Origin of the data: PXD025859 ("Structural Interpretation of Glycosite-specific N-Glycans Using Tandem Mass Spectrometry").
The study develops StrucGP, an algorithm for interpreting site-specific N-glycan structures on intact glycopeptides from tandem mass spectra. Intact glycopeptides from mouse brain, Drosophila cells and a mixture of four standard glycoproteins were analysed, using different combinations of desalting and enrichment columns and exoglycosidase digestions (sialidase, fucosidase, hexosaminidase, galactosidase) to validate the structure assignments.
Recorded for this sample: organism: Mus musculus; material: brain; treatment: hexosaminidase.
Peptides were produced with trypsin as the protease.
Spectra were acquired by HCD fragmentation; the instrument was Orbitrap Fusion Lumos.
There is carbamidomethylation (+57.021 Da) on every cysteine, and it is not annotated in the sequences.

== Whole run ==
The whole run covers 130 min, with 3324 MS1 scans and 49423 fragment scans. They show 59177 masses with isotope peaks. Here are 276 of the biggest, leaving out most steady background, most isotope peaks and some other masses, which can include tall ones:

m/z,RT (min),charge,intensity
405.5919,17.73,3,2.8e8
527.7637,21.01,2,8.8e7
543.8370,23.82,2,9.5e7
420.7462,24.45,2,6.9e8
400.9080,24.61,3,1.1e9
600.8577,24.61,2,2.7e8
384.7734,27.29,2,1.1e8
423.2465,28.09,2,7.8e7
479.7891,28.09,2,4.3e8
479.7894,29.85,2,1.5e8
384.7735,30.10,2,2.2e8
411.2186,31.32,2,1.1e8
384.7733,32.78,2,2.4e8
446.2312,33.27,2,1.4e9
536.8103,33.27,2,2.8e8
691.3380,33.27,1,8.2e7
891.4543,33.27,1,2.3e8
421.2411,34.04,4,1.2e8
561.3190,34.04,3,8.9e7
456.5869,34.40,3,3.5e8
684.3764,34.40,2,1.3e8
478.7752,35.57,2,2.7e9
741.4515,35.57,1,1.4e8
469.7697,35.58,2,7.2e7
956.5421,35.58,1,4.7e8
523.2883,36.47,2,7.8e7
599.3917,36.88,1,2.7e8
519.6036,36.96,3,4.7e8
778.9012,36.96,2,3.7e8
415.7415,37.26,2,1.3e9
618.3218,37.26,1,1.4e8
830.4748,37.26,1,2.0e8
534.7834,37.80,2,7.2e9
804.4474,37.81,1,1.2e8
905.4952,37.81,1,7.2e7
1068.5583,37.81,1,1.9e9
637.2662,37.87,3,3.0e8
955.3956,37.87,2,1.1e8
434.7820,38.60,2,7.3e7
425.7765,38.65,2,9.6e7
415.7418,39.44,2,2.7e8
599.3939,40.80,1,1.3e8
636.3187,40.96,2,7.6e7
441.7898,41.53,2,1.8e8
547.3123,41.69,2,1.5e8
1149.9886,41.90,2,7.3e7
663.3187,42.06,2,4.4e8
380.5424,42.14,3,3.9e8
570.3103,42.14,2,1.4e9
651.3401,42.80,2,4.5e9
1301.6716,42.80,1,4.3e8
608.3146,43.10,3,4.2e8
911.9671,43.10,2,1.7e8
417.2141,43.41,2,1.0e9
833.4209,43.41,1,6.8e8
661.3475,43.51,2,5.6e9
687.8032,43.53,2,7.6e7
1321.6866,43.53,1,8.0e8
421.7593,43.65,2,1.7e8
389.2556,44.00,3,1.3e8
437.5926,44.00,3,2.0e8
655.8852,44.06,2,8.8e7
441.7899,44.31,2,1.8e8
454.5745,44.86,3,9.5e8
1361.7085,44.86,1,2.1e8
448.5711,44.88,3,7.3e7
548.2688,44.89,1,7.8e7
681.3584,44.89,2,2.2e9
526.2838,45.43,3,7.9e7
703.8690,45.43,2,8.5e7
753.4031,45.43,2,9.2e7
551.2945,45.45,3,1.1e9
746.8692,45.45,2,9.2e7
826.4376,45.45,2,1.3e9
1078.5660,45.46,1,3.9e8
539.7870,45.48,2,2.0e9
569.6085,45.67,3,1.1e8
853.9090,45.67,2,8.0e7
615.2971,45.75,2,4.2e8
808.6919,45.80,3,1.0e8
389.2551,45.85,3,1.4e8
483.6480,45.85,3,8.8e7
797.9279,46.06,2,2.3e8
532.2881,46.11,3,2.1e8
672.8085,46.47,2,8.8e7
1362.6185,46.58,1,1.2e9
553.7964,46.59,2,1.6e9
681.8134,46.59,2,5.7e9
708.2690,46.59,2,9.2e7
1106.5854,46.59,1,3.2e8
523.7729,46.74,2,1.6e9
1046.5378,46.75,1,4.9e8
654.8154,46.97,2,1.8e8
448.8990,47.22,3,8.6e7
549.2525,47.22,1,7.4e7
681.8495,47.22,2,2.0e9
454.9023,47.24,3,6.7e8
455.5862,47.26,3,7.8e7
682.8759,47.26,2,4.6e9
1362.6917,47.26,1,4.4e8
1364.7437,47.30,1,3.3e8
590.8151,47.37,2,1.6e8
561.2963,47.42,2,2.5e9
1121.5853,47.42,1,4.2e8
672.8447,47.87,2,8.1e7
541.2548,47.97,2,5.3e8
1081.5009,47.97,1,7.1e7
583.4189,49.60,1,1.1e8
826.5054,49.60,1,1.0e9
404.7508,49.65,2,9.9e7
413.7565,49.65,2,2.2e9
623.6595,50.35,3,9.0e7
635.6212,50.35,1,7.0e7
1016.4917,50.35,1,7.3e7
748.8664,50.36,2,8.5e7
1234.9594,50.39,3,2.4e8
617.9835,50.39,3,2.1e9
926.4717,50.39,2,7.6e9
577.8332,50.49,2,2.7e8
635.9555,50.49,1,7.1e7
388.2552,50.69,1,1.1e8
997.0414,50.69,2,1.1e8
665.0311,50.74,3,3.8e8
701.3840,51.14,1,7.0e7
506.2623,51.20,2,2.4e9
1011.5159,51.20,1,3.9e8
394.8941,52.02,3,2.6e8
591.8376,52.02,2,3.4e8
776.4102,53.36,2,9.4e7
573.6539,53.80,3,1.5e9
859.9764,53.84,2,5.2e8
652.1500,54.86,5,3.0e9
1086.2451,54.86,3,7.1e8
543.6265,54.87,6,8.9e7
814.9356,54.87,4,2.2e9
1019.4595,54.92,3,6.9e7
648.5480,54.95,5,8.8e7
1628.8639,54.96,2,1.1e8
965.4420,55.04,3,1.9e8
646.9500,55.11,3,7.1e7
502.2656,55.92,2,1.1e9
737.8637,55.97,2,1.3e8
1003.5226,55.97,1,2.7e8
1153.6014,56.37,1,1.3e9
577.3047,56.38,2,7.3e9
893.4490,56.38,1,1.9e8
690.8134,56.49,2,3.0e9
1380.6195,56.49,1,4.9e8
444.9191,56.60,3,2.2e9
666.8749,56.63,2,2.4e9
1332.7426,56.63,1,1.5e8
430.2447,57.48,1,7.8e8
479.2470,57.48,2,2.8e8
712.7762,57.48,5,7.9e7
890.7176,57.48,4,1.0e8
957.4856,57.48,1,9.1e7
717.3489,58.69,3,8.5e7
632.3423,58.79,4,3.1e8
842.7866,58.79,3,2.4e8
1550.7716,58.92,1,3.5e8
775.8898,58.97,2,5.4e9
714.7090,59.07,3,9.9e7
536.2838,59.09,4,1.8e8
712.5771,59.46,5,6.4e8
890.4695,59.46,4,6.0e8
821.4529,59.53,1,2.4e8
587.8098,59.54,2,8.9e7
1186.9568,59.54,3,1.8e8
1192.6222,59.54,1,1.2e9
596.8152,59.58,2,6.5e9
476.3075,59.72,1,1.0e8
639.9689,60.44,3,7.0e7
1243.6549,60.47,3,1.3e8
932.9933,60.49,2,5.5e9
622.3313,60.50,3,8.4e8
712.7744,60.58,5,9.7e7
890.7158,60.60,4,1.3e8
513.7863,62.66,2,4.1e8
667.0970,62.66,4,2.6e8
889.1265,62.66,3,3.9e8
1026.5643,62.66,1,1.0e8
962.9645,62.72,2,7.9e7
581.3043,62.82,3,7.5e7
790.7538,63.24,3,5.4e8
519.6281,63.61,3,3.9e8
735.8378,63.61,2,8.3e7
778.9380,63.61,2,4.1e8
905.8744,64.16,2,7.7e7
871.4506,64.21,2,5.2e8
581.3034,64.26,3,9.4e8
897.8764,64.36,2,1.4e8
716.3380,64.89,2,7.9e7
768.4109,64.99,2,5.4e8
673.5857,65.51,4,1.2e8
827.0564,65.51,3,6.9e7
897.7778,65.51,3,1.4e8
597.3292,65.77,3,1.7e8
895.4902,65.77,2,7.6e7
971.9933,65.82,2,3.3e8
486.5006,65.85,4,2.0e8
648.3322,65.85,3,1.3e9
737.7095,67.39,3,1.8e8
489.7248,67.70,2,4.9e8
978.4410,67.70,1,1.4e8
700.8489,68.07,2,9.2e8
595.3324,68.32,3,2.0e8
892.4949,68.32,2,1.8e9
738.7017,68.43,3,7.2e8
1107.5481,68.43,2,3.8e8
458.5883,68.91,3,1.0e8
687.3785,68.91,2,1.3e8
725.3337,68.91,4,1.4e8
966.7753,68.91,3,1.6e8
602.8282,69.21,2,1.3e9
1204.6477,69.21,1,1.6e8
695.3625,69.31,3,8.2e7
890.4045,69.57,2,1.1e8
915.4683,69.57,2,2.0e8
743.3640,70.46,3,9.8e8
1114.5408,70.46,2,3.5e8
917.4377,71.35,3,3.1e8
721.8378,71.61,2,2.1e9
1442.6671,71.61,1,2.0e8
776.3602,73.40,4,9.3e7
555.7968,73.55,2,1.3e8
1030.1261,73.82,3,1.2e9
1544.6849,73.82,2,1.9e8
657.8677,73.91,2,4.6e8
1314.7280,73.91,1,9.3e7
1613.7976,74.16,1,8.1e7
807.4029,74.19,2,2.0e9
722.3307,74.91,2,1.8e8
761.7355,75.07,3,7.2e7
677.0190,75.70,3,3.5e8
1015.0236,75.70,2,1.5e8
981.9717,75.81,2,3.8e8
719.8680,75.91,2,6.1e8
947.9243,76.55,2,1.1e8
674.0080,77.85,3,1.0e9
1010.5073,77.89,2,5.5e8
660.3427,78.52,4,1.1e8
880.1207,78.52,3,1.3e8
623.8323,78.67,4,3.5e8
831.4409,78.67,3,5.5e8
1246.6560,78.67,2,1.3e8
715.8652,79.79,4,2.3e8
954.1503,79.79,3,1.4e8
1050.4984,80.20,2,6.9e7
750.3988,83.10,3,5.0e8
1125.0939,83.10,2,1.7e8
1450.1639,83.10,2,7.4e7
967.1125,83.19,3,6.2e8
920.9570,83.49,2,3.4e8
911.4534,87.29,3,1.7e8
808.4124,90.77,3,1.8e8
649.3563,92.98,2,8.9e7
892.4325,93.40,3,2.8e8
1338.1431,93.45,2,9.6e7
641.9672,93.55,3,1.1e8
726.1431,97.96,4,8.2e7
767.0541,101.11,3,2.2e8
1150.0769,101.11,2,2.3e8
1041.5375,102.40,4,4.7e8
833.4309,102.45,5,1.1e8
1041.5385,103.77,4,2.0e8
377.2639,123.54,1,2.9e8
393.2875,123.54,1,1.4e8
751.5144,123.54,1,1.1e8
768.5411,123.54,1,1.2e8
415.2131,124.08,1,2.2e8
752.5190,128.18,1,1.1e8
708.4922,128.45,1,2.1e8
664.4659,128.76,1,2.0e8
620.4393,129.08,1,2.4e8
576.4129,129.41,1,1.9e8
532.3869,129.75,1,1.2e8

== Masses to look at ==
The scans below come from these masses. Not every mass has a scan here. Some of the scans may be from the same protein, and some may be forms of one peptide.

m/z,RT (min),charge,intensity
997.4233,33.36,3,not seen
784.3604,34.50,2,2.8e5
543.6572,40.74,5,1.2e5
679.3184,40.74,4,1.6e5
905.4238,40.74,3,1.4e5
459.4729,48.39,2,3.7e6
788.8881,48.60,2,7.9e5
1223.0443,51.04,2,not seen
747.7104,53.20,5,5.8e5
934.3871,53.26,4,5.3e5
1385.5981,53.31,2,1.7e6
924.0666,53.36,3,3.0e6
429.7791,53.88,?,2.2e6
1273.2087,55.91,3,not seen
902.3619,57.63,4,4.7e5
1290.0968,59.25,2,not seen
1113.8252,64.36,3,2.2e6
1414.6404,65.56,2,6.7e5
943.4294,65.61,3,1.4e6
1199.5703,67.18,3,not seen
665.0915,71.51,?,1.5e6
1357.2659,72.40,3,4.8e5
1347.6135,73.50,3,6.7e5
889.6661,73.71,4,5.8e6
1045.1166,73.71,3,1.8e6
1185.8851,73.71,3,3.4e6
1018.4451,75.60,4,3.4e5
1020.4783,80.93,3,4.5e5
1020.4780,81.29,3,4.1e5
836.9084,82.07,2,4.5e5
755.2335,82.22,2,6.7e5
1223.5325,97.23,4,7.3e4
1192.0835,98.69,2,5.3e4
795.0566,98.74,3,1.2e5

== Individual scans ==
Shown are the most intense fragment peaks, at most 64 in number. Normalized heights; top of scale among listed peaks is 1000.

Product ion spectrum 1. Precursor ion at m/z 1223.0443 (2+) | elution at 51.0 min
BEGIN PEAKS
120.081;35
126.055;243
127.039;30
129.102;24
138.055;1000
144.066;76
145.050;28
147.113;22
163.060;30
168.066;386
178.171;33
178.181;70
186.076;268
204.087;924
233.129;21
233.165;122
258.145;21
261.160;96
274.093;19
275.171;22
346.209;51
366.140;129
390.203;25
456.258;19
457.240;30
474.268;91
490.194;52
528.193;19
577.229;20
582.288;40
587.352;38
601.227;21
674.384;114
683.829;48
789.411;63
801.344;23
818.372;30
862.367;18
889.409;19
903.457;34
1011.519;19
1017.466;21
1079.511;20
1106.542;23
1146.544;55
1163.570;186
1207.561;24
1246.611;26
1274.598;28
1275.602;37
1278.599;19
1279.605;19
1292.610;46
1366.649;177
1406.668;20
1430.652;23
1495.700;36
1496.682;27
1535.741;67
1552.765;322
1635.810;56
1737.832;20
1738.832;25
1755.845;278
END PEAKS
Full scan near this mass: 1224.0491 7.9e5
Ion assignments:
147.113: y1
275.171: y2
346.209: y3
474.268: y4
587.352: y5
674.384: y6
789.411: y7
903.457: y8
1163.570: y10
582.288: y10²⁺
1292.610: y11
261.160: b2
390.203: b3
1079.511: b9
1207.561: b10
1278.599: b11
1406.668: b12
129.102: y1-H2O
258.145: y2-NH3
456.258: y4-H2O
457.240: y4-NH3
1146.544: y10-NH3
1274.598: y11-H2O
862.367: b7-NH3
233.165: a2
138.055: HexNAc fragment oxonium
144.066: HexNAc fragment oxonium
168.066: HexNAc-2H2O oxonium
186.076: HexNAc-H2O oxonium
204.087: HexNAc oxonium
366.140: HexHexNAc oxonium
528.193: Hex2HexNAc oxonium
1552.765: Y0
1755.845: Y1
490.194: PYND internal
577.229: PYNDS internal
120.081: immonium F
1275.602: y11-H2O+i
1279.605: b11+i
First choice: FLEPYN(HexNAc2Hex3)DSIQAQK
Certainty: 90%

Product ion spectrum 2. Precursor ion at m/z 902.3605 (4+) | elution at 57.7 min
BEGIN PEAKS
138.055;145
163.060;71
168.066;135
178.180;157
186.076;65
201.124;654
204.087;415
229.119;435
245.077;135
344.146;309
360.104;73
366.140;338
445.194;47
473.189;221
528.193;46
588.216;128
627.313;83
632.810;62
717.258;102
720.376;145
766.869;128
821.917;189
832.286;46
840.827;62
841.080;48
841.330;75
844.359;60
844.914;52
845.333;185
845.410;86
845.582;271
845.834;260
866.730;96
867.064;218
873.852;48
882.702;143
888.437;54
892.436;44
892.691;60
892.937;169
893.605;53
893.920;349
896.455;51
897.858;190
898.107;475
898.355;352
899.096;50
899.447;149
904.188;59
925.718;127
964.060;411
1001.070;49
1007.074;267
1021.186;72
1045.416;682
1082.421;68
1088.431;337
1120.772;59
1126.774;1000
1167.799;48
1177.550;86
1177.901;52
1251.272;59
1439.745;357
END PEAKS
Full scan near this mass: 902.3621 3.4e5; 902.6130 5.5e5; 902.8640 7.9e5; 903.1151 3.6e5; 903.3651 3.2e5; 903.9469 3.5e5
Ion assignments:
627.313: y11²⁺
844.359: y22³⁺
882.702: y23³⁺
925.718: y24³⁺
964.060: y25³⁺
1007.074: y26³⁺
1045.416: y27³⁺
1088.431: y28³⁺
1126.774: y29³⁺
845.333: y29⁴⁺
229.119: b2
344.146: b3
473.189: b4
588.216: b5
717.258: b6
832.286: b7
201.124: a2
445.194: a4
897.858: precursor-H2O⁴⁺
898.107: precursor-NH3⁴⁺
245.077: DE internal
360.104: DED internal
845.582: y29⁴⁺+i
845.834: y29⁴⁺+2i
898.355: precursor-NH3⁴⁺+i
First choice: DLDEDEDEDEDDVGEHEDDHPGMEVVLHEDK
Certainty: 90%

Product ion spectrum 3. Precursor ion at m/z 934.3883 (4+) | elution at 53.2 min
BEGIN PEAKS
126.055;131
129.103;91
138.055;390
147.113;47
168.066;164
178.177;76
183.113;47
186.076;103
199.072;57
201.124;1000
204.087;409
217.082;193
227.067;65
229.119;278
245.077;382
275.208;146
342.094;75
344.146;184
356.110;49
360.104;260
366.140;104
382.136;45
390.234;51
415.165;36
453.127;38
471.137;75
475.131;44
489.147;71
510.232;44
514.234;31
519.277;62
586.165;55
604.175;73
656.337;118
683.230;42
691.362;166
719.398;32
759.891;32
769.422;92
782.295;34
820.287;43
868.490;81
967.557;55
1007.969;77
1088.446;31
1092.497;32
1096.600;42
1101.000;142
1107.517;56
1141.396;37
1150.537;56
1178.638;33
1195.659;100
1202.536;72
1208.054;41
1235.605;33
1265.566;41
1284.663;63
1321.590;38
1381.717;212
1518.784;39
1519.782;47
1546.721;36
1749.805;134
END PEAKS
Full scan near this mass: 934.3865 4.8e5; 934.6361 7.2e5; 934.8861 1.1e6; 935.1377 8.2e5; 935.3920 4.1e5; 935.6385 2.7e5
Compared with scan 2, the neutral mass is about 128.11 Da heavier. Shared peaks include scan 2's b2 and b3. Shifted by that mass, divided by the ion's charge: that scan's y11²⁺ to 691.362 (y12²⁺ here).
Ion assignments:
147.113: y1
275.208: y2
390.234: y3
519.277: y4
656.337: y5
769.422: y6
868.490: y7
967.557: y8
1096.600: y9
1284.663: y11
1381.717: y12
691.362: y12²⁺
1518.784: y13
759.891: y13²⁺
1007.969: y17²⁺
1101.000: y19²⁺
1150.537: y20²⁺
1208.054: y21²⁺
1265.566: y22²⁺
229.119: b2
344.146: b3
129.103: y1-H2O
1092.497: y19-NH3²⁺
201.124: a2
217.082: DE-CO internal
227.067: DE-H2O internal
245.077: DE internal
342.094: DED-H2O internal
360.104: DED internal
382.136: HED internal
415.165: PGME internal
475.131: DEDD internal
489.147: DEDE internal
510.232: HEDK internal
514.234: PGMEV internal
1519.782: y13+i
First choice: DLDEDEDEDEDDVGEHEDDHPGMEVVLHEDKK
Certainty: 99%

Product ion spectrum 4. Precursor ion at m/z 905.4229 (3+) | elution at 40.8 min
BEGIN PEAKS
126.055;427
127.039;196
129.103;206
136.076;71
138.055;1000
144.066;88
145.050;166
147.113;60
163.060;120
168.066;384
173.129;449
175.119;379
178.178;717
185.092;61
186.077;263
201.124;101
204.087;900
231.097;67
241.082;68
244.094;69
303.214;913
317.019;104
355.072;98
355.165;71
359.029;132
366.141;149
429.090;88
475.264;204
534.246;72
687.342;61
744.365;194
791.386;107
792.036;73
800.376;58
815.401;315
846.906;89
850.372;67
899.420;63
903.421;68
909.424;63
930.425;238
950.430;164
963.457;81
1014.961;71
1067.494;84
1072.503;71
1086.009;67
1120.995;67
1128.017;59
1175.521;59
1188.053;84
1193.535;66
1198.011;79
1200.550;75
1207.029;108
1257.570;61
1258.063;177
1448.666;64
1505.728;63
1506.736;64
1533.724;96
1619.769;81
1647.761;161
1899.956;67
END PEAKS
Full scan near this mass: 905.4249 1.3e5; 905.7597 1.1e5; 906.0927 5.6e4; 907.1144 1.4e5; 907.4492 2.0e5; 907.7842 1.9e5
Ion assignments:
175.119: y1
303.214: y2
475.264: y4
687.342: y6
744.365: y7
815.401: y8
930.425: y9
1067.494: y10
534.246: y10²⁺
800.376: y23³⁺
1257.570: y24²⁺
201.124: b2
963.457: b9
1533.724: b15
1647.761: b16
950.430: b18²⁺
355.165: b4-H2O
1198.011: b24-NH3²⁺
173.129: a2
1505.728: a15
1619.769: a16
899.420: precursor-H2O³⁺
244.094: DGA internal
1258.063: y24²⁺+i
1506.736: a15+i
First choice: SLDGAEFSRPASVSENHDAGPDGDKR
Certainty: 90%

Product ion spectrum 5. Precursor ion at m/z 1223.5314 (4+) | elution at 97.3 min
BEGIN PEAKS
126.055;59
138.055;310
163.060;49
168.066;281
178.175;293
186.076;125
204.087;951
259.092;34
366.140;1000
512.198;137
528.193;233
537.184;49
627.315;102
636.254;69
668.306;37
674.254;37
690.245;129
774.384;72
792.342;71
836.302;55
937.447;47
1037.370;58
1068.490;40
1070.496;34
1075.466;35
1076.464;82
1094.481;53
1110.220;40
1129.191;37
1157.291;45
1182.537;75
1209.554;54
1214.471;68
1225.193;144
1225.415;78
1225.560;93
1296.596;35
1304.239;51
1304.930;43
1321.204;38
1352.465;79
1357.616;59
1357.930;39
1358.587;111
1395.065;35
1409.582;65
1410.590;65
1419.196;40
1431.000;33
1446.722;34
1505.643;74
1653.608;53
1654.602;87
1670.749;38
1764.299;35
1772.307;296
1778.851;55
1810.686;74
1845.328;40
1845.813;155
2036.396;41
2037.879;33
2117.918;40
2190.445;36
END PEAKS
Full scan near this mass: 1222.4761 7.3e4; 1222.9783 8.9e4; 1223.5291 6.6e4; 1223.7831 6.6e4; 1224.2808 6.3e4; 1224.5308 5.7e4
Ion assignments:
627.315: y5
774.384: y6
937.447: y7
1068.490: y8
1296.596: y10
1505.643: b13
138.055: HexNAc fragment oxonium
168.066: HexNAc-2H2O oxonium
186.076: HexNAc-H2O oxonium
204.087: HexNAc oxonium
366.140: HexHexNAc oxonium
512.198: HexHexNAcFuc oxonium
528.193: Hex2HexNAc oxonium
1670.749: Y0²⁺
1772.307: Y1²⁺
1845.328: Y1+Fuc²⁺
First choice: DEDAENLGHFVMFPANGSIDLMYFPYYGK carrying about 1550 Da of N-glycan of unsettled composition, taking the precursor as the M+1 isotope peak
Certainty: 90%

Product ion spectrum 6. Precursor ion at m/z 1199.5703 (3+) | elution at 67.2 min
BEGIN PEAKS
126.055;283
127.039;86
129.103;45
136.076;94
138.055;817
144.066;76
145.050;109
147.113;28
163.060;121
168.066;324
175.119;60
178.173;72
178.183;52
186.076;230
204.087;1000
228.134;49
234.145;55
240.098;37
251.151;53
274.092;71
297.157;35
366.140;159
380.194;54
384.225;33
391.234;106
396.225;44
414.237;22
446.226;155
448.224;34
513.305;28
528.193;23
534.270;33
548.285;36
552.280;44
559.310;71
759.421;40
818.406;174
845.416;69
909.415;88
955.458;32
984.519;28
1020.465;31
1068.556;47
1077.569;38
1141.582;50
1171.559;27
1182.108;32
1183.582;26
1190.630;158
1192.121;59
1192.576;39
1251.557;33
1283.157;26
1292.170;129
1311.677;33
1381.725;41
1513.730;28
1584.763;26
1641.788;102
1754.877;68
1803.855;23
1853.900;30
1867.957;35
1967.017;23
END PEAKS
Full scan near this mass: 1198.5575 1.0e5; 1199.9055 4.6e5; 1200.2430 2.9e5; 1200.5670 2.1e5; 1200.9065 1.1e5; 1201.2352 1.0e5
Ion assignments:
147.113: y1
391.234: y3
818.406: y7
955.458: y8
1068.556: y9
1183.582: y10
1311.677: y11
1513.730: y13
1584.763: y14
1641.788: y15
1754.877: y16
1867.957: y17
1967.017: y18
228.134: b2
414.237: b4
513.305: b5
129.103: y1-H2O
297.157: b3-H2O
396.225: b4-H2O
138.055: HexNAc fragment oxonium
144.066: HexNAc fragment oxonium
168.066: HexNAc-2H2O oxonium
186.076: HexNAc-H2O oxonium
204.087: HexNAc oxonium
366.140: HexHexNAc oxonium
528.193: Hex2HexNAc oxonium
1190.630: Y0²⁺
1292.170: Y1²⁺
251.151: LH internal
First choice: NLSVVILGASDKDLHPNTDPFK with an N-glycan of about 1216 Da, composition not settled
Certainty: 90%

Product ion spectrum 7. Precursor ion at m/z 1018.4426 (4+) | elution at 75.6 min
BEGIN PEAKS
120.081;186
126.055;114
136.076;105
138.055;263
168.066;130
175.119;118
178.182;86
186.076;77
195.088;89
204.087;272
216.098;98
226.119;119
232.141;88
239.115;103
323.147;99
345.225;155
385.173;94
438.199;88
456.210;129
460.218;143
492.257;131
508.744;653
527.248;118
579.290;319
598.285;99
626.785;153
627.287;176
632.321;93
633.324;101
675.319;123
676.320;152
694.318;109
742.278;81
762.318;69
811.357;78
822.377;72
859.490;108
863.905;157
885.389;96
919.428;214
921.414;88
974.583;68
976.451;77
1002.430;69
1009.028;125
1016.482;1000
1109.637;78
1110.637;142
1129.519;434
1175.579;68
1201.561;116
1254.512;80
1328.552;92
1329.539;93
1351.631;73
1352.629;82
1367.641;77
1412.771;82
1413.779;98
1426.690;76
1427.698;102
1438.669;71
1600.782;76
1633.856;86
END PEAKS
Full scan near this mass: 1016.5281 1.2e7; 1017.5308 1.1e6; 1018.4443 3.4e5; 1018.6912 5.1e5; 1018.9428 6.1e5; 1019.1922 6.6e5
Ion assignments:
175.119: y1
232.141: y2
492.257: y4
579.290: y5
694.318: y6
822.377: y7
919.428: y8
460.218: y8²⁺
1016.482: y9
508.744: y9²⁺
1201.561: y11
742.278: b8
1328.552: b14
811.357: b17²⁺
1254.512: b24²⁺
438.199: PPQD internal
120.081: immonium F
136.076: immonium Y
First choice: DNSGSHGSPTSGMLHGVFFSCN(deam)TEFNTGQPPQDSPYGR
Certainty: 20%
Alternatives: DN(deam)SGSHGSPTSGMLHGVFFSCNTEFNTGQPPQDSPYGR 15%; DNSGSHGSPTSGMLHGVFFSCNTEFN(deam)TGQPPQDSPYGR 5%
Positional isomers that this scan does not fully resolve.

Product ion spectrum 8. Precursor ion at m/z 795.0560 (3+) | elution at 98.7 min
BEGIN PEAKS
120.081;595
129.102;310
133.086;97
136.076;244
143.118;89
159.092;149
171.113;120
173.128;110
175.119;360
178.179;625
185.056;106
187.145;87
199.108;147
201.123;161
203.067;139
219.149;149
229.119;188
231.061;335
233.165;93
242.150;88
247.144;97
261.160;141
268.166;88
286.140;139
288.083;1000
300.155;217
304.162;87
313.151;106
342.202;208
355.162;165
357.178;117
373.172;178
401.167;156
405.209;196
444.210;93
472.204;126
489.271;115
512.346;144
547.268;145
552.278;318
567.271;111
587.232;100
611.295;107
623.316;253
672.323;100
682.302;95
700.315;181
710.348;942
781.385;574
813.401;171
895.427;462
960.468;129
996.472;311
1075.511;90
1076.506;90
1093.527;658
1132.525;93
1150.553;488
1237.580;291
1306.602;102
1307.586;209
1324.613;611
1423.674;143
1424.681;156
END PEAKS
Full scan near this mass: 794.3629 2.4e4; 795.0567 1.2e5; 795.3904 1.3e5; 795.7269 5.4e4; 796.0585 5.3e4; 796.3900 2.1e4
Ion assignments:
175.119: y1
304.162: y2
405.209: y3
552.278: y4
623.316: y5
710.348: y6
781.385: y7
895.427: y8
996.472: y9
1093.527: y10
547.268: y10²⁺
1150.553: y11
1237.580: y12
1324.613: y13
1423.674: y14
231.061: b2
288.083: b3
401.167: b4
472.204: b5
587.232: b6
700.315: b7
813.401: b8
960.468: b9
1075.511: y10-H2O
1076.506: y10-NH3
567.271: y11-NH3²⁺
1306.602: y13-H2O
1307.586: y13-NH3
682.302: b7-H2O
203.067: a2
373.172: a4
444.210: a5
672.323: a7
143.118: GL-CO internal
171.113: GL internal
199.108: PT internal
201.123: DL-CO internal
219.149: FV-CO internal
229.119: DL internal
233.165: LF-CO internal
242.150: GLA internal
247.144: FV internal
261.160: LF internal
286.140: DGL internal
300.155: LAD internal
313.151: PTN internal
342.202: DLL internal
357.178: DGLA internal
489.271: DLLF internal
120.081: immonium F
1424.681: y14+i
First choice: DDGLADLLFVSSGPTNASAFTER
Certainty: 99%

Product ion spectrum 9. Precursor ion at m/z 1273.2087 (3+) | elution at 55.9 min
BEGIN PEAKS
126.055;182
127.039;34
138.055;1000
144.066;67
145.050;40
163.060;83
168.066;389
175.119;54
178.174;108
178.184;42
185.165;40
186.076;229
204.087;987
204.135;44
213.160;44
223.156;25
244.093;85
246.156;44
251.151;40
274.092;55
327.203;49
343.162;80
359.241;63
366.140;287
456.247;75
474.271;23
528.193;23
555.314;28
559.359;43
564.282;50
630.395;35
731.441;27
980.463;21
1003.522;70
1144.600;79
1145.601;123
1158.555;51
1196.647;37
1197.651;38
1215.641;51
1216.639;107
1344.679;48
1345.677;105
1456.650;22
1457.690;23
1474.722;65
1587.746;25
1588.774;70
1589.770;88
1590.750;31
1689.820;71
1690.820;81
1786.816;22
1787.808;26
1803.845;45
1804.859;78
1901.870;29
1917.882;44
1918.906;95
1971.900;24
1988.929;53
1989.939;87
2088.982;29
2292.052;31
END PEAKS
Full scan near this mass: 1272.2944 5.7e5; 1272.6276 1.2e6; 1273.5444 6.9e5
Ion assignments:
204.135: y2
564.282: y5
213.160: b2
327.203: b3
474.271: b4
1971.900: y18-H2O
185.165: a2
138.055: HexNAc fragment oxonium
144.066: HexNAc fragment oxonium
168.066: HexNAc-2H2O oxonium
186.076: HexNAc-H2O oxonium
204.087: HexNAc oxonium
366.140: HexHexNAc oxonium
528.193: Hex2HexNAc oxonium
2088.982: Y0
2292.052: Y1
First choice: VINFYAGANQSM(ox)NVTCVGK, glycosylated (about 1728 Da of glycan, composition uncertain), taking the precursor as the M+1 isotope peak
Certainty: 90%

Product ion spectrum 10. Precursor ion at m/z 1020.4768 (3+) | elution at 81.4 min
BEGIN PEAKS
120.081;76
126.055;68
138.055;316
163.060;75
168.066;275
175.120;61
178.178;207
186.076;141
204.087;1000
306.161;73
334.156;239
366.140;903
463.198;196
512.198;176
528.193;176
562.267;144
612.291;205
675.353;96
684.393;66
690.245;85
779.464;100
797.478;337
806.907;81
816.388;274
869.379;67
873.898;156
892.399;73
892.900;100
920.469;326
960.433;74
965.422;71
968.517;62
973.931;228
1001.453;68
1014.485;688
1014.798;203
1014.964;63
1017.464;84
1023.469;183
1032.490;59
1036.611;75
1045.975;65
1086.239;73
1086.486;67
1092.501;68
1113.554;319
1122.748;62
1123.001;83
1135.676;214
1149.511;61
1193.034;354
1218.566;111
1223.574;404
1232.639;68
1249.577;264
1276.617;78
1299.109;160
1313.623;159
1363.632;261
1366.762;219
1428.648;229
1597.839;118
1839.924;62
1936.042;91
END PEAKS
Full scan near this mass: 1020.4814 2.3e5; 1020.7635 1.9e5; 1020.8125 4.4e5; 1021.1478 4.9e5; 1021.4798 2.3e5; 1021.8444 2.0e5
Ion assignments:
175.120: y1
1014.485: y9
1113.554: y10
1276.617: y11
816.388: y15²⁺
873.898: y16²⁺
1149.511: y21²⁺
1193.034: y22²⁺
1249.577: y23²⁺
1299.109: y24²⁺
1363.632: y25²⁺
334.156: b2
463.198: b3
562.267: b4
675.353: b5
1313.623: b11
1428.648: b12
892.399: b16²⁺
973.931: b17²⁺
1023.469: b18²⁺
965.422: b17-NH3²⁺
306.161: a2
1014.798: precursor-NH3³⁺
120.081: immonium F
892.900: b16²⁺+i
First choice: FWEVISDEHGIDPSGNYVGD(-h2o)SDLQLER
Certainty: 15%
Alternatives: FWEVISDEHGIDPSGNYVGDSD(-h2o)LQLER 15%
Positional isomers that this scan does not fully resolve.

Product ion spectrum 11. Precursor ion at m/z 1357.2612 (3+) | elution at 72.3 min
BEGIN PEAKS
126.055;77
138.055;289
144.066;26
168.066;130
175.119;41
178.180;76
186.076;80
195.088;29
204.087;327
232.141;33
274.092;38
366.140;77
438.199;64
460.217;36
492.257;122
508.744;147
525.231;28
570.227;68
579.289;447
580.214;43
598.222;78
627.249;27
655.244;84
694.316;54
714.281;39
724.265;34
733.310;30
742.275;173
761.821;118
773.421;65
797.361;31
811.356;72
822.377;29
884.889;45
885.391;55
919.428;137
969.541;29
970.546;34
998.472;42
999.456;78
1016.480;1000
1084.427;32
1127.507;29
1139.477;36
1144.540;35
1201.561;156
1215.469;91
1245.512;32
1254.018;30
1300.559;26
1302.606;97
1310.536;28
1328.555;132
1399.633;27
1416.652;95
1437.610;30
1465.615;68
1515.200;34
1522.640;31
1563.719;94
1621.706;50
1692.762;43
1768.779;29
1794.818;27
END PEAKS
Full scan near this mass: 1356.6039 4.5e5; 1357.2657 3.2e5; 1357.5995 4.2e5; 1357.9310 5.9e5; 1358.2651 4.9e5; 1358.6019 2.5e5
Ion assignments:
175.119: y1
232.141: y2
492.257: y4
579.289: y5
694.316: y6
822.377: y7
919.428: y8
460.217: y8²⁺
1016.480: y9
508.744: y9²⁺
1144.540: y10
1201.561: y11
1302.606: y12
1416.652: y13
1563.719: y14
1692.762: y15
598.222: b6
655.244: b7
742.275: b8
1084.427: b12
1215.469: b13
1328.555: b14
1465.615: b15
733.310: b15²⁺
1522.640: b16
761.821: b16²⁺
1621.706: b17
811.356: b17²⁺
1768.779: b18
884.889: b18²⁺
1254.018: b24²⁺
998.472: y9-H2O
999.456: y9-NH3
1127.507: y10-NH3
1399.633: y13-NH3
580.214: b6-H2O
724.265: b8-H2O
1310.536: b14-H2O
1245.512: b24-NH3²⁺
570.227: a6
627.249: a7
714.281: a8
1300.559: a14
1437.610: a15
195.088: HG internal
438.199: PPQD internal
525.231: PPQDS internal
885.391: b18²⁺+i
First choice: DNSGSHGSPTSGMLHGVFFSCNTEFNTGQPPQDSPYGR
Certainty: 99%

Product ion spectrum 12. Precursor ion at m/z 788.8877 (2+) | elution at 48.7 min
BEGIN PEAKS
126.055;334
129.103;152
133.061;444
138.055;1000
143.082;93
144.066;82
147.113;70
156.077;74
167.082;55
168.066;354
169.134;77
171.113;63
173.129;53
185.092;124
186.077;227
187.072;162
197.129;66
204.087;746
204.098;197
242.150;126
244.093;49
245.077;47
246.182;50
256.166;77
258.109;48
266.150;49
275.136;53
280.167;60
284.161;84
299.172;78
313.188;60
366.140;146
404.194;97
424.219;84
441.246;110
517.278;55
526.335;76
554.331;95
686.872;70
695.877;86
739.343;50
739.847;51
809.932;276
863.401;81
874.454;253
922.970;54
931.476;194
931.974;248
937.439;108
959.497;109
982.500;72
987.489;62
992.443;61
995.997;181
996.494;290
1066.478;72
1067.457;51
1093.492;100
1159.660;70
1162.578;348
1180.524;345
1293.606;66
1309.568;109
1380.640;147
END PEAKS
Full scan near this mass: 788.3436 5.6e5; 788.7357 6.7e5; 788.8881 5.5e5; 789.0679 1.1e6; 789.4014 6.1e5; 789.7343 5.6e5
Ion assignments:
147.113: y1
246.182: y2
863.401: y7
992.443: y8
1093.492: y9
1180.524: y10
1293.606: y11
1380.640: y12
739.343: y13²⁺
197.129: b2
284.161: b3
129.103: y1-H2O
266.150: b3-H2O
169.134: a2
256.166: a3
739.847: y13²⁺+i
First choice: VPSISTETEEEEVK
Certainty: 90%

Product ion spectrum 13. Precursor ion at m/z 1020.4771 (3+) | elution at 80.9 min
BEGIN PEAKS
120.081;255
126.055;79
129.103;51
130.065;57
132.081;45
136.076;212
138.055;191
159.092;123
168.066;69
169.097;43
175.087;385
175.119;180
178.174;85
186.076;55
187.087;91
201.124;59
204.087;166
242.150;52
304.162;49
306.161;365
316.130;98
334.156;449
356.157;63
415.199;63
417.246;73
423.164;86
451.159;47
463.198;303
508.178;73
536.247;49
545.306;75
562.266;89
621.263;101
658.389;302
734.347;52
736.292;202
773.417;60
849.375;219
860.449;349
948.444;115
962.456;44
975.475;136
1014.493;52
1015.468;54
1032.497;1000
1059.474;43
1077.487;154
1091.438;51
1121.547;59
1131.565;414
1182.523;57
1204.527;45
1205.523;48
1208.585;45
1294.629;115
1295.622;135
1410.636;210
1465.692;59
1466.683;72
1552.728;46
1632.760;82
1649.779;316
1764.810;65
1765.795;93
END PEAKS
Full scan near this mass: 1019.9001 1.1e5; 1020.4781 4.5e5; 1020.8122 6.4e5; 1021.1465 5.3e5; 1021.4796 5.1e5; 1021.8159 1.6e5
Ion assignments:
175.119: y1
304.162: y2
417.246: y3
545.306: y4
658.389: y5
773.417: y6
860.449: y7
975.475: y8
1032.497: y9
1131.565: y10
1294.629: y11
1465.692: y13
1552.728: y14
1649.779: y15
1764.810: y16
334.156: b2
463.198: b3
562.266: b4
1182.523: b10
1410.636: b12
1765.795: b16
1014.493: y9-H2O
1015.468: y9-NH3
1632.760: y15-NH3
306.161: a2
201.124: IS internal
242.150: LQ internal
316.130: WE internal
356.157: PSGN internal
415.199: WEV internal
451.159: SD(-h2o)EH internal
120.081: immonium F
136.076: immonium Y
159.092: immonium W
1295.622: y11+i
1466.683: y13+i
First choice: FWEVISD(-h2o)EHGIDPSGNYVGDSDLQLER
Certainty: 60%
Alternatives: FWEVIS(-h2o)DEHGIDPSGNYVGDSDLQLER 15%; FWEVISDE(-h2o)HGIDPSGNYVGDSDLQLER 10%
Positional isomers that this scan does not fully resolve.

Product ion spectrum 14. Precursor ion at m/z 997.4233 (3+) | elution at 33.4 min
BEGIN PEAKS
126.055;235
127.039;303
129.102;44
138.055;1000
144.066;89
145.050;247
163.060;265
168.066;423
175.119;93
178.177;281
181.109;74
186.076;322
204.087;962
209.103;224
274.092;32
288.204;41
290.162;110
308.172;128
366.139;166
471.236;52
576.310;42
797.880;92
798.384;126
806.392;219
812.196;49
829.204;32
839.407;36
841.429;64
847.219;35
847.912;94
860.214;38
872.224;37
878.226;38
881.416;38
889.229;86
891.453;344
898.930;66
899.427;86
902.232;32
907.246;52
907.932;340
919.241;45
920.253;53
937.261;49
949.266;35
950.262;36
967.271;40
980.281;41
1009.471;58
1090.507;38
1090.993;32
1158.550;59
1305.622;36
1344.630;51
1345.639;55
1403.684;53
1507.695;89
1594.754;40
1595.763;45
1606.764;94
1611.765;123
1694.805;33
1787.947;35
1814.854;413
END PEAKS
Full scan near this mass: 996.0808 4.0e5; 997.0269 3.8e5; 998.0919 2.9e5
Ion assignments:
175.119: y1
288.204: y2
841.429: y7
1403.684: y11
209.103: b2
308.172: b3
471.236: b4
290.162: b3-H2O
181.109: a2
138.055: HexNAc fragment oxonium
144.066: HexNAc fragment oxonium
168.066: HexNAc-2H2O oxonium
186.076: HexNAc-H2O oxonium
204.087: HexNAc oxonium
366.139: HexHexNAc oxonium
806.392: Y0²⁺
907.932: Y1²⁺
1009.471: Y2²⁺
1090.507: Y3²⁺
1814.854: Y1
First choice: HAVYWN(HexNAc2Hex6)SSNQHLR
Certainty: 90%

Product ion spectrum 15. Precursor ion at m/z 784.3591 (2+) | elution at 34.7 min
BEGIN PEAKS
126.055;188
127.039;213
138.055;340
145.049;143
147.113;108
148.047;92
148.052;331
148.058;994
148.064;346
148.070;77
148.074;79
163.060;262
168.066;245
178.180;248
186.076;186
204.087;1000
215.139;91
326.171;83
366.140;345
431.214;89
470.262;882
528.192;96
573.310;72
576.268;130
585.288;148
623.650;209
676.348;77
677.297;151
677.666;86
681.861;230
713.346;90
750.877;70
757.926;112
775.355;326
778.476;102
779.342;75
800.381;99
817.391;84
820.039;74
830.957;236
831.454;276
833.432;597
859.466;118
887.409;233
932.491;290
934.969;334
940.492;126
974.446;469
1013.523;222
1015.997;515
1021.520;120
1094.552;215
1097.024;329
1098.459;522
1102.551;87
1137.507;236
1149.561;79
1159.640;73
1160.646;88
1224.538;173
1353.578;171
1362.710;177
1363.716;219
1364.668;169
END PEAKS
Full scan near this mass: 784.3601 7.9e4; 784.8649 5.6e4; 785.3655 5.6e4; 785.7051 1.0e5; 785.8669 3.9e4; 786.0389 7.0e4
Ion assignments:
147.113: y1
470.262: y4
585.288: y5
713.346: y6
800.381: y7
887.409: y8
974.446: y9
1137.507: y10
1224.538: y11
1353.578: y12
677.297: y12²⁺
215.139: b2
431.214: b4
1098.459: b10
326.171: b3-H2O
576.268: b5-H2O
775.355: precursor-H2O²⁺
First choice: LTESYSSSQDPPEK
Certainty: 99%

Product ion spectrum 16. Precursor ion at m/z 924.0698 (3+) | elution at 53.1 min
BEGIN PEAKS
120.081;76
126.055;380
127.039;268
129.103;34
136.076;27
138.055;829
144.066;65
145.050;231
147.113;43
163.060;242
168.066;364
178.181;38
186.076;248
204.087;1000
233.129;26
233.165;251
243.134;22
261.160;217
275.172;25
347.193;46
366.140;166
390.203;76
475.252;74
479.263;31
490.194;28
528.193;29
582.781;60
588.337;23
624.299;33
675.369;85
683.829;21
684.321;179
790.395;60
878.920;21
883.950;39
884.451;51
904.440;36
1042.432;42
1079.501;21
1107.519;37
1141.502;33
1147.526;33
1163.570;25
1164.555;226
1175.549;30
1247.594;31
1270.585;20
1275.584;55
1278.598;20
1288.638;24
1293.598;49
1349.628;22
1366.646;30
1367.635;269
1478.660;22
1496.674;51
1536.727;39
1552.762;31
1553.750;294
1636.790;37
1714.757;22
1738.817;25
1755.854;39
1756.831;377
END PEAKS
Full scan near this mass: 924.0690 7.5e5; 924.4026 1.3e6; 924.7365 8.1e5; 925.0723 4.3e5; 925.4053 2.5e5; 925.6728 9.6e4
Ion assignments:
147.113: y1
275.172: y2
1163.570: y10
261.160: b2
390.203: b3
1079.501: b9
1278.598: b11
129.103: y1-H2O
1275.584: y11-NH3
233.165: a2
138.055: HexNAc fragment oxonium
144.066: HexNAc fragment oxonium
168.066: HexNAc-2H2O oxonium
186.076: HexNAc-H2O oxonium
204.087: HexNAc oxonium
366.140: HexHexNAc oxonium
528.193: Hex2HexNAc oxonium
1552.762: Y0
1755.854: Y1
243.134: LE internal
490.194: PYND internal
120.081: immonium F
136.076: immonium Y
First choice: FLEPYN(HexNAc2Hex5)DSIQAQK with an M+1 precursor
Certainty: 90%

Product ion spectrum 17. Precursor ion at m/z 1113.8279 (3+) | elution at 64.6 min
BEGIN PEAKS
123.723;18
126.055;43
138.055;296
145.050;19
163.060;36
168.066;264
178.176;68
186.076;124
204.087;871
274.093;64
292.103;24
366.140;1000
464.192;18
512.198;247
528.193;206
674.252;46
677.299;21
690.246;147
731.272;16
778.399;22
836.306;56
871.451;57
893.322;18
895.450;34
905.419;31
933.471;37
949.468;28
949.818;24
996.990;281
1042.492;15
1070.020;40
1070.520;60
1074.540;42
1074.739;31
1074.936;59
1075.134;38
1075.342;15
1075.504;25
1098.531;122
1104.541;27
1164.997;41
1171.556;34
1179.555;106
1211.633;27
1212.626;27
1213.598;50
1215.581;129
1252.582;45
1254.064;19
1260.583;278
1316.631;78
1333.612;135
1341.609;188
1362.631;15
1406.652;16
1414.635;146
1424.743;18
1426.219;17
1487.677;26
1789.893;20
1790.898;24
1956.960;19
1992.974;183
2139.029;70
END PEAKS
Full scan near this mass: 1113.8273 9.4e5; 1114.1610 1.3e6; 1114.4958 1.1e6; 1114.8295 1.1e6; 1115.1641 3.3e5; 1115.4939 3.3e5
Ion assignments:
464.192: y3
677.299: y5
905.419: y7
1215.581: y10
1316.631: y11
138.055: HexNAc fragment oxonium
168.066: HexNAc-2H2O oxonium
186.076: HexNAc-H2O oxonium
204.087: HexNAc oxonium
366.140: HexHexNAc oxonium
512.198: HexHexNAcFuc oxonium
528.193: Hex2HexNAc oxonium
895.450: Y0²⁺
996.990: Y1²⁺
1070.020: Y1+Fuc²⁺
1098.531: Y2²⁺
1171.556: Y2+Fuc²⁺
1179.555: Y3²⁺
1260.583: Y4²⁺
1341.609: Y5²⁺
1789.893: Y0
1992.974: Y1
2139.029: Y1+Fuc
1070.520: Y1+Fuc²⁺+i
1790.898: Y0+i
First choice: FLNVTPNVEVNVECR carrying about 1550 Da of N-glycan of unsettled composition
Certainty: 90%

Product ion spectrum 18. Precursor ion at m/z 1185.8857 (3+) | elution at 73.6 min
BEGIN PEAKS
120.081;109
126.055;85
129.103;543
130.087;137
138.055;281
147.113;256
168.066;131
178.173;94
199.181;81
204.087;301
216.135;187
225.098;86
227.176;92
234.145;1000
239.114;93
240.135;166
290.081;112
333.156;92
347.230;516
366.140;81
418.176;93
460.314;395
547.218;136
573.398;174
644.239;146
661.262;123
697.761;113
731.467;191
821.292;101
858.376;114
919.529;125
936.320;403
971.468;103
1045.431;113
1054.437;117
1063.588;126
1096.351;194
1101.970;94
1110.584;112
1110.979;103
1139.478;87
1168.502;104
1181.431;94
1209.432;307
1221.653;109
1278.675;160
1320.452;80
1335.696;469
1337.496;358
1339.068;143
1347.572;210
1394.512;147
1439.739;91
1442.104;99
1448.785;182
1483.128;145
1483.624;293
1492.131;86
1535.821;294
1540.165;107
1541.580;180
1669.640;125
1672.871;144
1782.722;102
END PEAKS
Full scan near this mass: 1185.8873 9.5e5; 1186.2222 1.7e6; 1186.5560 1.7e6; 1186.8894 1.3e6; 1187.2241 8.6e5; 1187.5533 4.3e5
Ion assignments:
147.113: y1
234.145: y2
347.230: y3
460.314: y4
573.398: y5
731.467: y7
919.529: y9
1063.588: y11
1221.653: y13
1278.675: y14
1335.696: y15
1448.785: y16
1535.821: y17
1672.871: y18
418.176: b3
547.218: b4
661.262: b5
821.292: b6
936.320: b7
1096.351: b8
1209.432: b9
1337.496: b10
1394.512: b11
697.761: b11²⁺
1541.580: b12
1669.640: b13
1782.722: b14
1054.437: b17²⁺
1110.979: b18²⁺
1347.572: b25²⁺
1492.131: b28²⁺
129.103: y1-H2O
130.087: y1-NH3
216.135: y2-H2O
240.135: b2-H2O
644.239: b5-NH3
1045.431: b17-H2O²⁺
1101.970: b18-H2O²⁺
1339.068: b25-NH3²⁺
1483.128: b28-H2O²⁺
1483.624: b28-NH3²⁺
1540.165: b29-NH3²⁺
199.181: LL-CO internal
225.098: HS internal
227.176: LL internal
239.114: TH internal
290.081: EC internal
333.156: QGF internal
120.081: immonium F
First choice: KECENCDCLQGFQLTHSLGGGTGSGMGTLLISK
Certainty: 99%

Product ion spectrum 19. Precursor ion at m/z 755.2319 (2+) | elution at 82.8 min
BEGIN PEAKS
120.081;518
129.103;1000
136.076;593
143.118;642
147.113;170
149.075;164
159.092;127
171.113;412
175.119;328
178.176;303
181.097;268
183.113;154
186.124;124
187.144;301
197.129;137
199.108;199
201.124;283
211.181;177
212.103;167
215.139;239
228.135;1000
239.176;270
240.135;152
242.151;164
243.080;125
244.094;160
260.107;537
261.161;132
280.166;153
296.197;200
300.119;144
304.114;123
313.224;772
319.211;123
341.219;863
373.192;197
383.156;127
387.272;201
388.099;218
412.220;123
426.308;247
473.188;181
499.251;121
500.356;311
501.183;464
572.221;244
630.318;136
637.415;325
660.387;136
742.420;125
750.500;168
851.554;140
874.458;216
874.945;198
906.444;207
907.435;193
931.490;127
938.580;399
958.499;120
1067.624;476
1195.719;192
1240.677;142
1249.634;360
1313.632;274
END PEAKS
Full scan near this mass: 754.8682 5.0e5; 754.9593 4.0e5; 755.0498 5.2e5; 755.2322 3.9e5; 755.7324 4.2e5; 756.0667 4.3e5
Ion assignments: no assignments
First choice: not identified

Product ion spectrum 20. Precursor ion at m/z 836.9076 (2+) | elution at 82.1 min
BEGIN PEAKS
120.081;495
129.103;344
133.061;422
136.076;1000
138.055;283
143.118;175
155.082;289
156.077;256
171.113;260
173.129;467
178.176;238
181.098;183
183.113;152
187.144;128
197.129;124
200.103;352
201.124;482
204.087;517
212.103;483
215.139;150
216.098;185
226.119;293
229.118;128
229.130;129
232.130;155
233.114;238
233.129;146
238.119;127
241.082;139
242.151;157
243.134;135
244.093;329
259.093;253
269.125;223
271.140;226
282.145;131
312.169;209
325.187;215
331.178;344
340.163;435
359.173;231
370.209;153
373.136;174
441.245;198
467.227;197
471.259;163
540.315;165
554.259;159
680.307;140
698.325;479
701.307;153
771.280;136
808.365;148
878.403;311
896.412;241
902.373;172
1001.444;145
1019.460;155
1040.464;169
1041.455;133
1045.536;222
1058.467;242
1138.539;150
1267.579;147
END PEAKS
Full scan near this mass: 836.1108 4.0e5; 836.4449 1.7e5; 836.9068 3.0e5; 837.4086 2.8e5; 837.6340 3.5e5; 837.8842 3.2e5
Ion assignments:
133.061: y1
232.130: y2
244.093: b2
373.136: b3
902.373: b8
1001.444: b9
1058.467: b10
771.280: b7-H2O
1040.464: b10-H2O
216.098: a2
First choice: NEEDATELVGLAQAVN
Certainty: 85%

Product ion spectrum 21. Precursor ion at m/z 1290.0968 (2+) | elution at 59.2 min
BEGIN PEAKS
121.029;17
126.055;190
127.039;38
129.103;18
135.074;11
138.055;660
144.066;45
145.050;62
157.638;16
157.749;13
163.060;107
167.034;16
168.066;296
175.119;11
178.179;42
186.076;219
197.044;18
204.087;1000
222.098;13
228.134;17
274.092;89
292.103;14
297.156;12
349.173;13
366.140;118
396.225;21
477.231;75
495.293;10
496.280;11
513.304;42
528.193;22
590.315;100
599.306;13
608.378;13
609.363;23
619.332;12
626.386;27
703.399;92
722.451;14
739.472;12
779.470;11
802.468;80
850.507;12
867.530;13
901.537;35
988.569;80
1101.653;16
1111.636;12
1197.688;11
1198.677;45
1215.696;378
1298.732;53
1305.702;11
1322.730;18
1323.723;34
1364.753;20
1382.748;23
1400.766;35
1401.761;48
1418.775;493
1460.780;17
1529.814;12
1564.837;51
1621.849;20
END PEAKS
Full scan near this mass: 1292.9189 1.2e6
Ion assignments:
349.173: y3
477.231: y5
590.315: y6
703.399: y7
802.468: y8
901.537: y9
988.569: y10
1101.653: y11
228.134: b2
513.304: b5
626.386: b6
739.472: b7
867.530: b9
129.103: y1-H2O
297.156: b3-H2O
396.225: b4-H2O
495.293: b5-H2O
496.280: b5-NH3
608.378: b6-H2O
609.363: b6-NH3
722.451: b7-NH3
779.470: b8-NH3
850.507: b9-NH3
138.055: HexNAc fragment oxonium
144.066: HexNAc fragment oxonium
168.066: HexNAc-2H2O oxonium
186.076: HexNAc-H2O oxonium
204.087: HexNAc oxonium
366.140: HexHexNAc oxonium
528.193: Hex2HexNAc oxonium
1215.696: Y0
1418.775: Y1
1564.837: Y1+Fuc
1621.849: Y2
First choice: NLSVVILGASDK carrying about 1362 Da of N-glycan of unsettled composition, taking the precursor as the M+1 isotope peak
Certainty: 90%

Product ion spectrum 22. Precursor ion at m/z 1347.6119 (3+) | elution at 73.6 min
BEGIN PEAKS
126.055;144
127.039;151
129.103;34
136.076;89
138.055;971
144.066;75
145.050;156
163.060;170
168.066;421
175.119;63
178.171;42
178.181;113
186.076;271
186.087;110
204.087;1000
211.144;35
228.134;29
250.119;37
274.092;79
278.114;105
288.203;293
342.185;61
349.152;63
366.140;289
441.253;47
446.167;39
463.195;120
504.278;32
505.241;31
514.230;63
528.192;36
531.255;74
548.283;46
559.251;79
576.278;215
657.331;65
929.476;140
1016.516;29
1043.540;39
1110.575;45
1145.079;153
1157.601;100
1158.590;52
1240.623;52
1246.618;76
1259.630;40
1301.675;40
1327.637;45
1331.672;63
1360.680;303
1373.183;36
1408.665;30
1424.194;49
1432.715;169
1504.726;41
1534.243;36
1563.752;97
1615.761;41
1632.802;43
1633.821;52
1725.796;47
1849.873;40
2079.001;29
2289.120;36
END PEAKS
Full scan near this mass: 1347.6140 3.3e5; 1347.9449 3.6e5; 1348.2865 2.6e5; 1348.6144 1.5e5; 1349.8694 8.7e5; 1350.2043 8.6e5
Ion assignments:
175.119: y1
288.203: y2
504.278: y4
1157.601: y10
1043.540: y19²⁺
186.087: b2
349.152: b3
463.195: b4
576.278: b5
1016.516: b9
929.476: y17-H2O²⁺
446.167: b4-NH3
559.251: b5-NH3
548.283: a5
138.055: HexNAc fragment oxonium
144.066: HexNAc fragment oxonium
168.066: HexNAc-2H2O oxonium
186.076: HexNAc-H2O oxonium
204.087: HexNAc oxonium
366.140: HexHexNAc oxonium
528.192: Hex2HexNAc oxonium
1432.715: Y1²⁺
1534.243: Y2²⁺
211.144: LP internal
228.134: NL internal
250.119: NY-CO internal
278.114: NY internal
342.185: PIM internal
441.253: PIMV internal
505.241: NYNL internal
657.331: PIMVTD internal
136.076: immonium Y
First choice: ANYNLPIMVTDSGKPPMTNITDLR, glycosylated (about 1378 Da of glycan, composition uncertain), taking the precursor as the M+1 isotope peak
Certainty: 90%

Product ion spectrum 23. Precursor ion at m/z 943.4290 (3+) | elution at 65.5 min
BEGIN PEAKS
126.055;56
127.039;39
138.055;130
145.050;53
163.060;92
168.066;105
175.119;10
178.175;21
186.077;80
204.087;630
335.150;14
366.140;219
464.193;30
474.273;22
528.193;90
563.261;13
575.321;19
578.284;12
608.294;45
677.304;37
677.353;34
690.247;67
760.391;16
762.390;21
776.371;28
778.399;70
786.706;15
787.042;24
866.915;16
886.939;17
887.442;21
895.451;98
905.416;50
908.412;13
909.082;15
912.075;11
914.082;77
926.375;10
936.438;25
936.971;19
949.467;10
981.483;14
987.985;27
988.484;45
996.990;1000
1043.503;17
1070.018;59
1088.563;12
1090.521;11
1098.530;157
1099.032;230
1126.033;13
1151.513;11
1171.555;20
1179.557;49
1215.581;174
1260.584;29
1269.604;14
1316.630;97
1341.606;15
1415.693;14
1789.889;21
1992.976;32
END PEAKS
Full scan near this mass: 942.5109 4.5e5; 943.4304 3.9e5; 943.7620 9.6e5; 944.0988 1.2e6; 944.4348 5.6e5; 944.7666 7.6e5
Ion assignments:
175.119: y1
335.150: y2
464.193: y3
563.261: y4
677.304: y5
776.371: y6
905.416: y7
1215.581: y10
608.294: y10²⁺
1316.630: y11
1415.693: y12
474.273: b4
575.321: b5
138.055: HexNAc fragment oxonium
168.066: HexNAc-2H2O oxonium
186.077: HexNAc-H2O oxonium
204.087: HexNAc oxonium
366.140: HexHexNAc oxonium
528.193: Hex2HexNAc oxonium
786.706: Y3³⁺
895.451: Y0²⁺
996.990: Y1²⁺
1070.018: Y1+Fuc²⁺
1098.530: Y2²⁺
1171.555: Y2+Fuc²⁺
1179.557: Y3²⁺
1260.584: Y4²⁺
1341.606: Y5²⁺
1789.889: Y0
1992.976: Y1
787.042: Y3³⁺+i
1099.032: Y2²⁺+i
First choice: FLN(HexNAc2Hex3Fuc1)VTPNVEVNVECR
Certainty: 90%

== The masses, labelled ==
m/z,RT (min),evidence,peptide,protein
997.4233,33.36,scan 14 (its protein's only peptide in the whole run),HAVYWN(HexNAc2Hex6)SSNQHLR,Efna3 (rests on one peptide)
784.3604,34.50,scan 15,LTESYSSSQDPPEK,Uba1 (or a close relative)
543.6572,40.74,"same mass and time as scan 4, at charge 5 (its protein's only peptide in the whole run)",SLDGAEFSRPASVSENHDAGPDGDKR,EPB41L1 (rests on one peptide)
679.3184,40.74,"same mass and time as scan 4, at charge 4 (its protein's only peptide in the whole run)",SLDGAEFSRPASVSENHDAGPDGDKR,EPB41L1 (rests on one peptide)
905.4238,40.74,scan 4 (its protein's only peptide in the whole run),SLDGAEFSRPASVSENHDAGPDGDKR,EPB41L1 (rests on one peptide)
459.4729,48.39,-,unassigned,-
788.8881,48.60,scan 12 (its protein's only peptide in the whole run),VPSISTETEEEEVK,Rbm27 (rests on one peptide)
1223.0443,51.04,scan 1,FLEPYN(HexNAc2Hex3)DSIQAQK,Atp1b2
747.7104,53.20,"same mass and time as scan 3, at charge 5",DLDEDEDEDEDDVGEHEDDHPGMEVVLHEDKK,Eftud2
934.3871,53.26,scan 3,DLDEDEDEDEDDVGEHEDDHPGMEVVLHEDKK,Eftud2
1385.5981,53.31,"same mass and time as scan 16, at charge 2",FLEPYN(HexNAc2Hex5)DSIQAQK with an M+1 precursor,Atp1b2
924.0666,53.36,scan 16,FLEPYN(HexNAc2Hex5)DSIQAQK with an M+1 precursor,Atp1b2
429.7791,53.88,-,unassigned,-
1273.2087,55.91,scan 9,"VINFYAGANQSM(ox)NVTCVGK plus an N-glycan near 1728 Da; its composition is open, taking the precursor as the M+1 isotope peak",Atp1b2
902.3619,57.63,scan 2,DLDEDEDEDEDDVGEHEDDHPGMEVVLHEDK,Eftud2
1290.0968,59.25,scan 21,"NLSVVILGASDK with an N-glycan of about 1362 Da, composition not settled, taking the precursor as the M+1 isotope peak",Cdh13
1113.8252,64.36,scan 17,"FLNVTPNVEVNVECR with an N-glycan of about 1550 Da, composition not settled",Atp1b2
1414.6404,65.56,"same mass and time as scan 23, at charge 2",FLN(HexNAc2Hex3Fuc1)VTPNVEVNVECR,Atp1b2
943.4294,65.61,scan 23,FLN(HexNAc2Hex3Fuc1)VTPNVEVNVECR,Atp1b2
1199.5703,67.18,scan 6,"NLSVVILGASDKDLHPNTDPFK, glycosylated (about 1216 Da of glycan, composition uncertain)",Cdh13
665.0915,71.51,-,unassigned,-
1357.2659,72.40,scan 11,DNSGSHGSPTSGMLHGVFFSCNTEFNTGQPPQDSPYGR,Phyhip
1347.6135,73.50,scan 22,"ANYNLPIMVTDSGKPPMTNITDLR carrying about 1378 Da of N-glycan of unsettled composition, taking the precursor as the M+1 isotope peak",Cdh13
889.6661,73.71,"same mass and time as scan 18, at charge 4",KECENCDCLQGFQLTHSLGGGTGSGMGTLLISK,Tubb3 (or a close relative)
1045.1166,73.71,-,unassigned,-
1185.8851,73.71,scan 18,KECENCDCLQGFQLTHSLGGGTGSGMGTLLISK,Tubb3 (or a close relative)
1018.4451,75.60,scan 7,DNSGSHGSPTSGMLHGVFFSCN(deam)TEFNTGQPPQDSPYGR (only a guess),"Phyhip, if the peptide is right"
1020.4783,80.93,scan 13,FWEVISD(-h2o)EHGIDPSGNYVGDSDLQLER (site uncertain),Tubb3 (or a close relative)
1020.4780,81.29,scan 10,FWEVISDEHGIDPSGNYVGD(-h2o)SDLQLER (only a guess),"Tubb3 (or a close relative), if the peptide is right"
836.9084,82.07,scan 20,NEEDATELVGLAQAVN,Uba1
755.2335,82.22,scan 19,unassigned,-
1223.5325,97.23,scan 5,"DEDAENLGHFVMFPANGSIDLMYFPYYGK plus an N-glycan near 1550 Da; its composition is open, taking the precursor as the M+1 isotope peak",Atp1b2
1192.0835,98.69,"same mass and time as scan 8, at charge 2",DDGLADLLFVSSGPTNASAFTER,Map4
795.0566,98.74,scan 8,DDGLADLLFVSSGPTNASAFTER,Map4

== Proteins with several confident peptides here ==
- Scans 1, 5, 9, 16, 17 and 23: 4 peptides of Sodium/potassium-transporting ATPase subunit beta-2 (Atp1b2, P14231). These scans cover residues 113-125, 185-203, 205-233 and 248-262 of its 290 residues.
- Scans 2 and 3: 2 peptides of 116 kDa U5 small nuclear ribonucleoprotein component (Eftud2, O08810). These scans cover residues 32-63 of its 971 residues.
- Scans 6, 21 and 22: 3 peptides of Cadherin-13 (Cdh13, Q9WTR5). These scans cover residues 598-619 and 653-676 of its 714 residues.
- Scans 13 and 18: 2 peptides of Tubulin beta-3 chain (Tubb3, Q9ERD7). These scans cover residues 20-46 and 122-154 of its 450 residues. Each could also come from a close relative. Scan 10 may belong here too.
- Scans 15 and 20: 2 peptides of Ubiquitin-like modifier-activating enzyme 1 (Uba1, Q02053). These scans cover residues 351-366 and 614-627 of its 1058 residues. 1 of the peptides could also come from a close relative.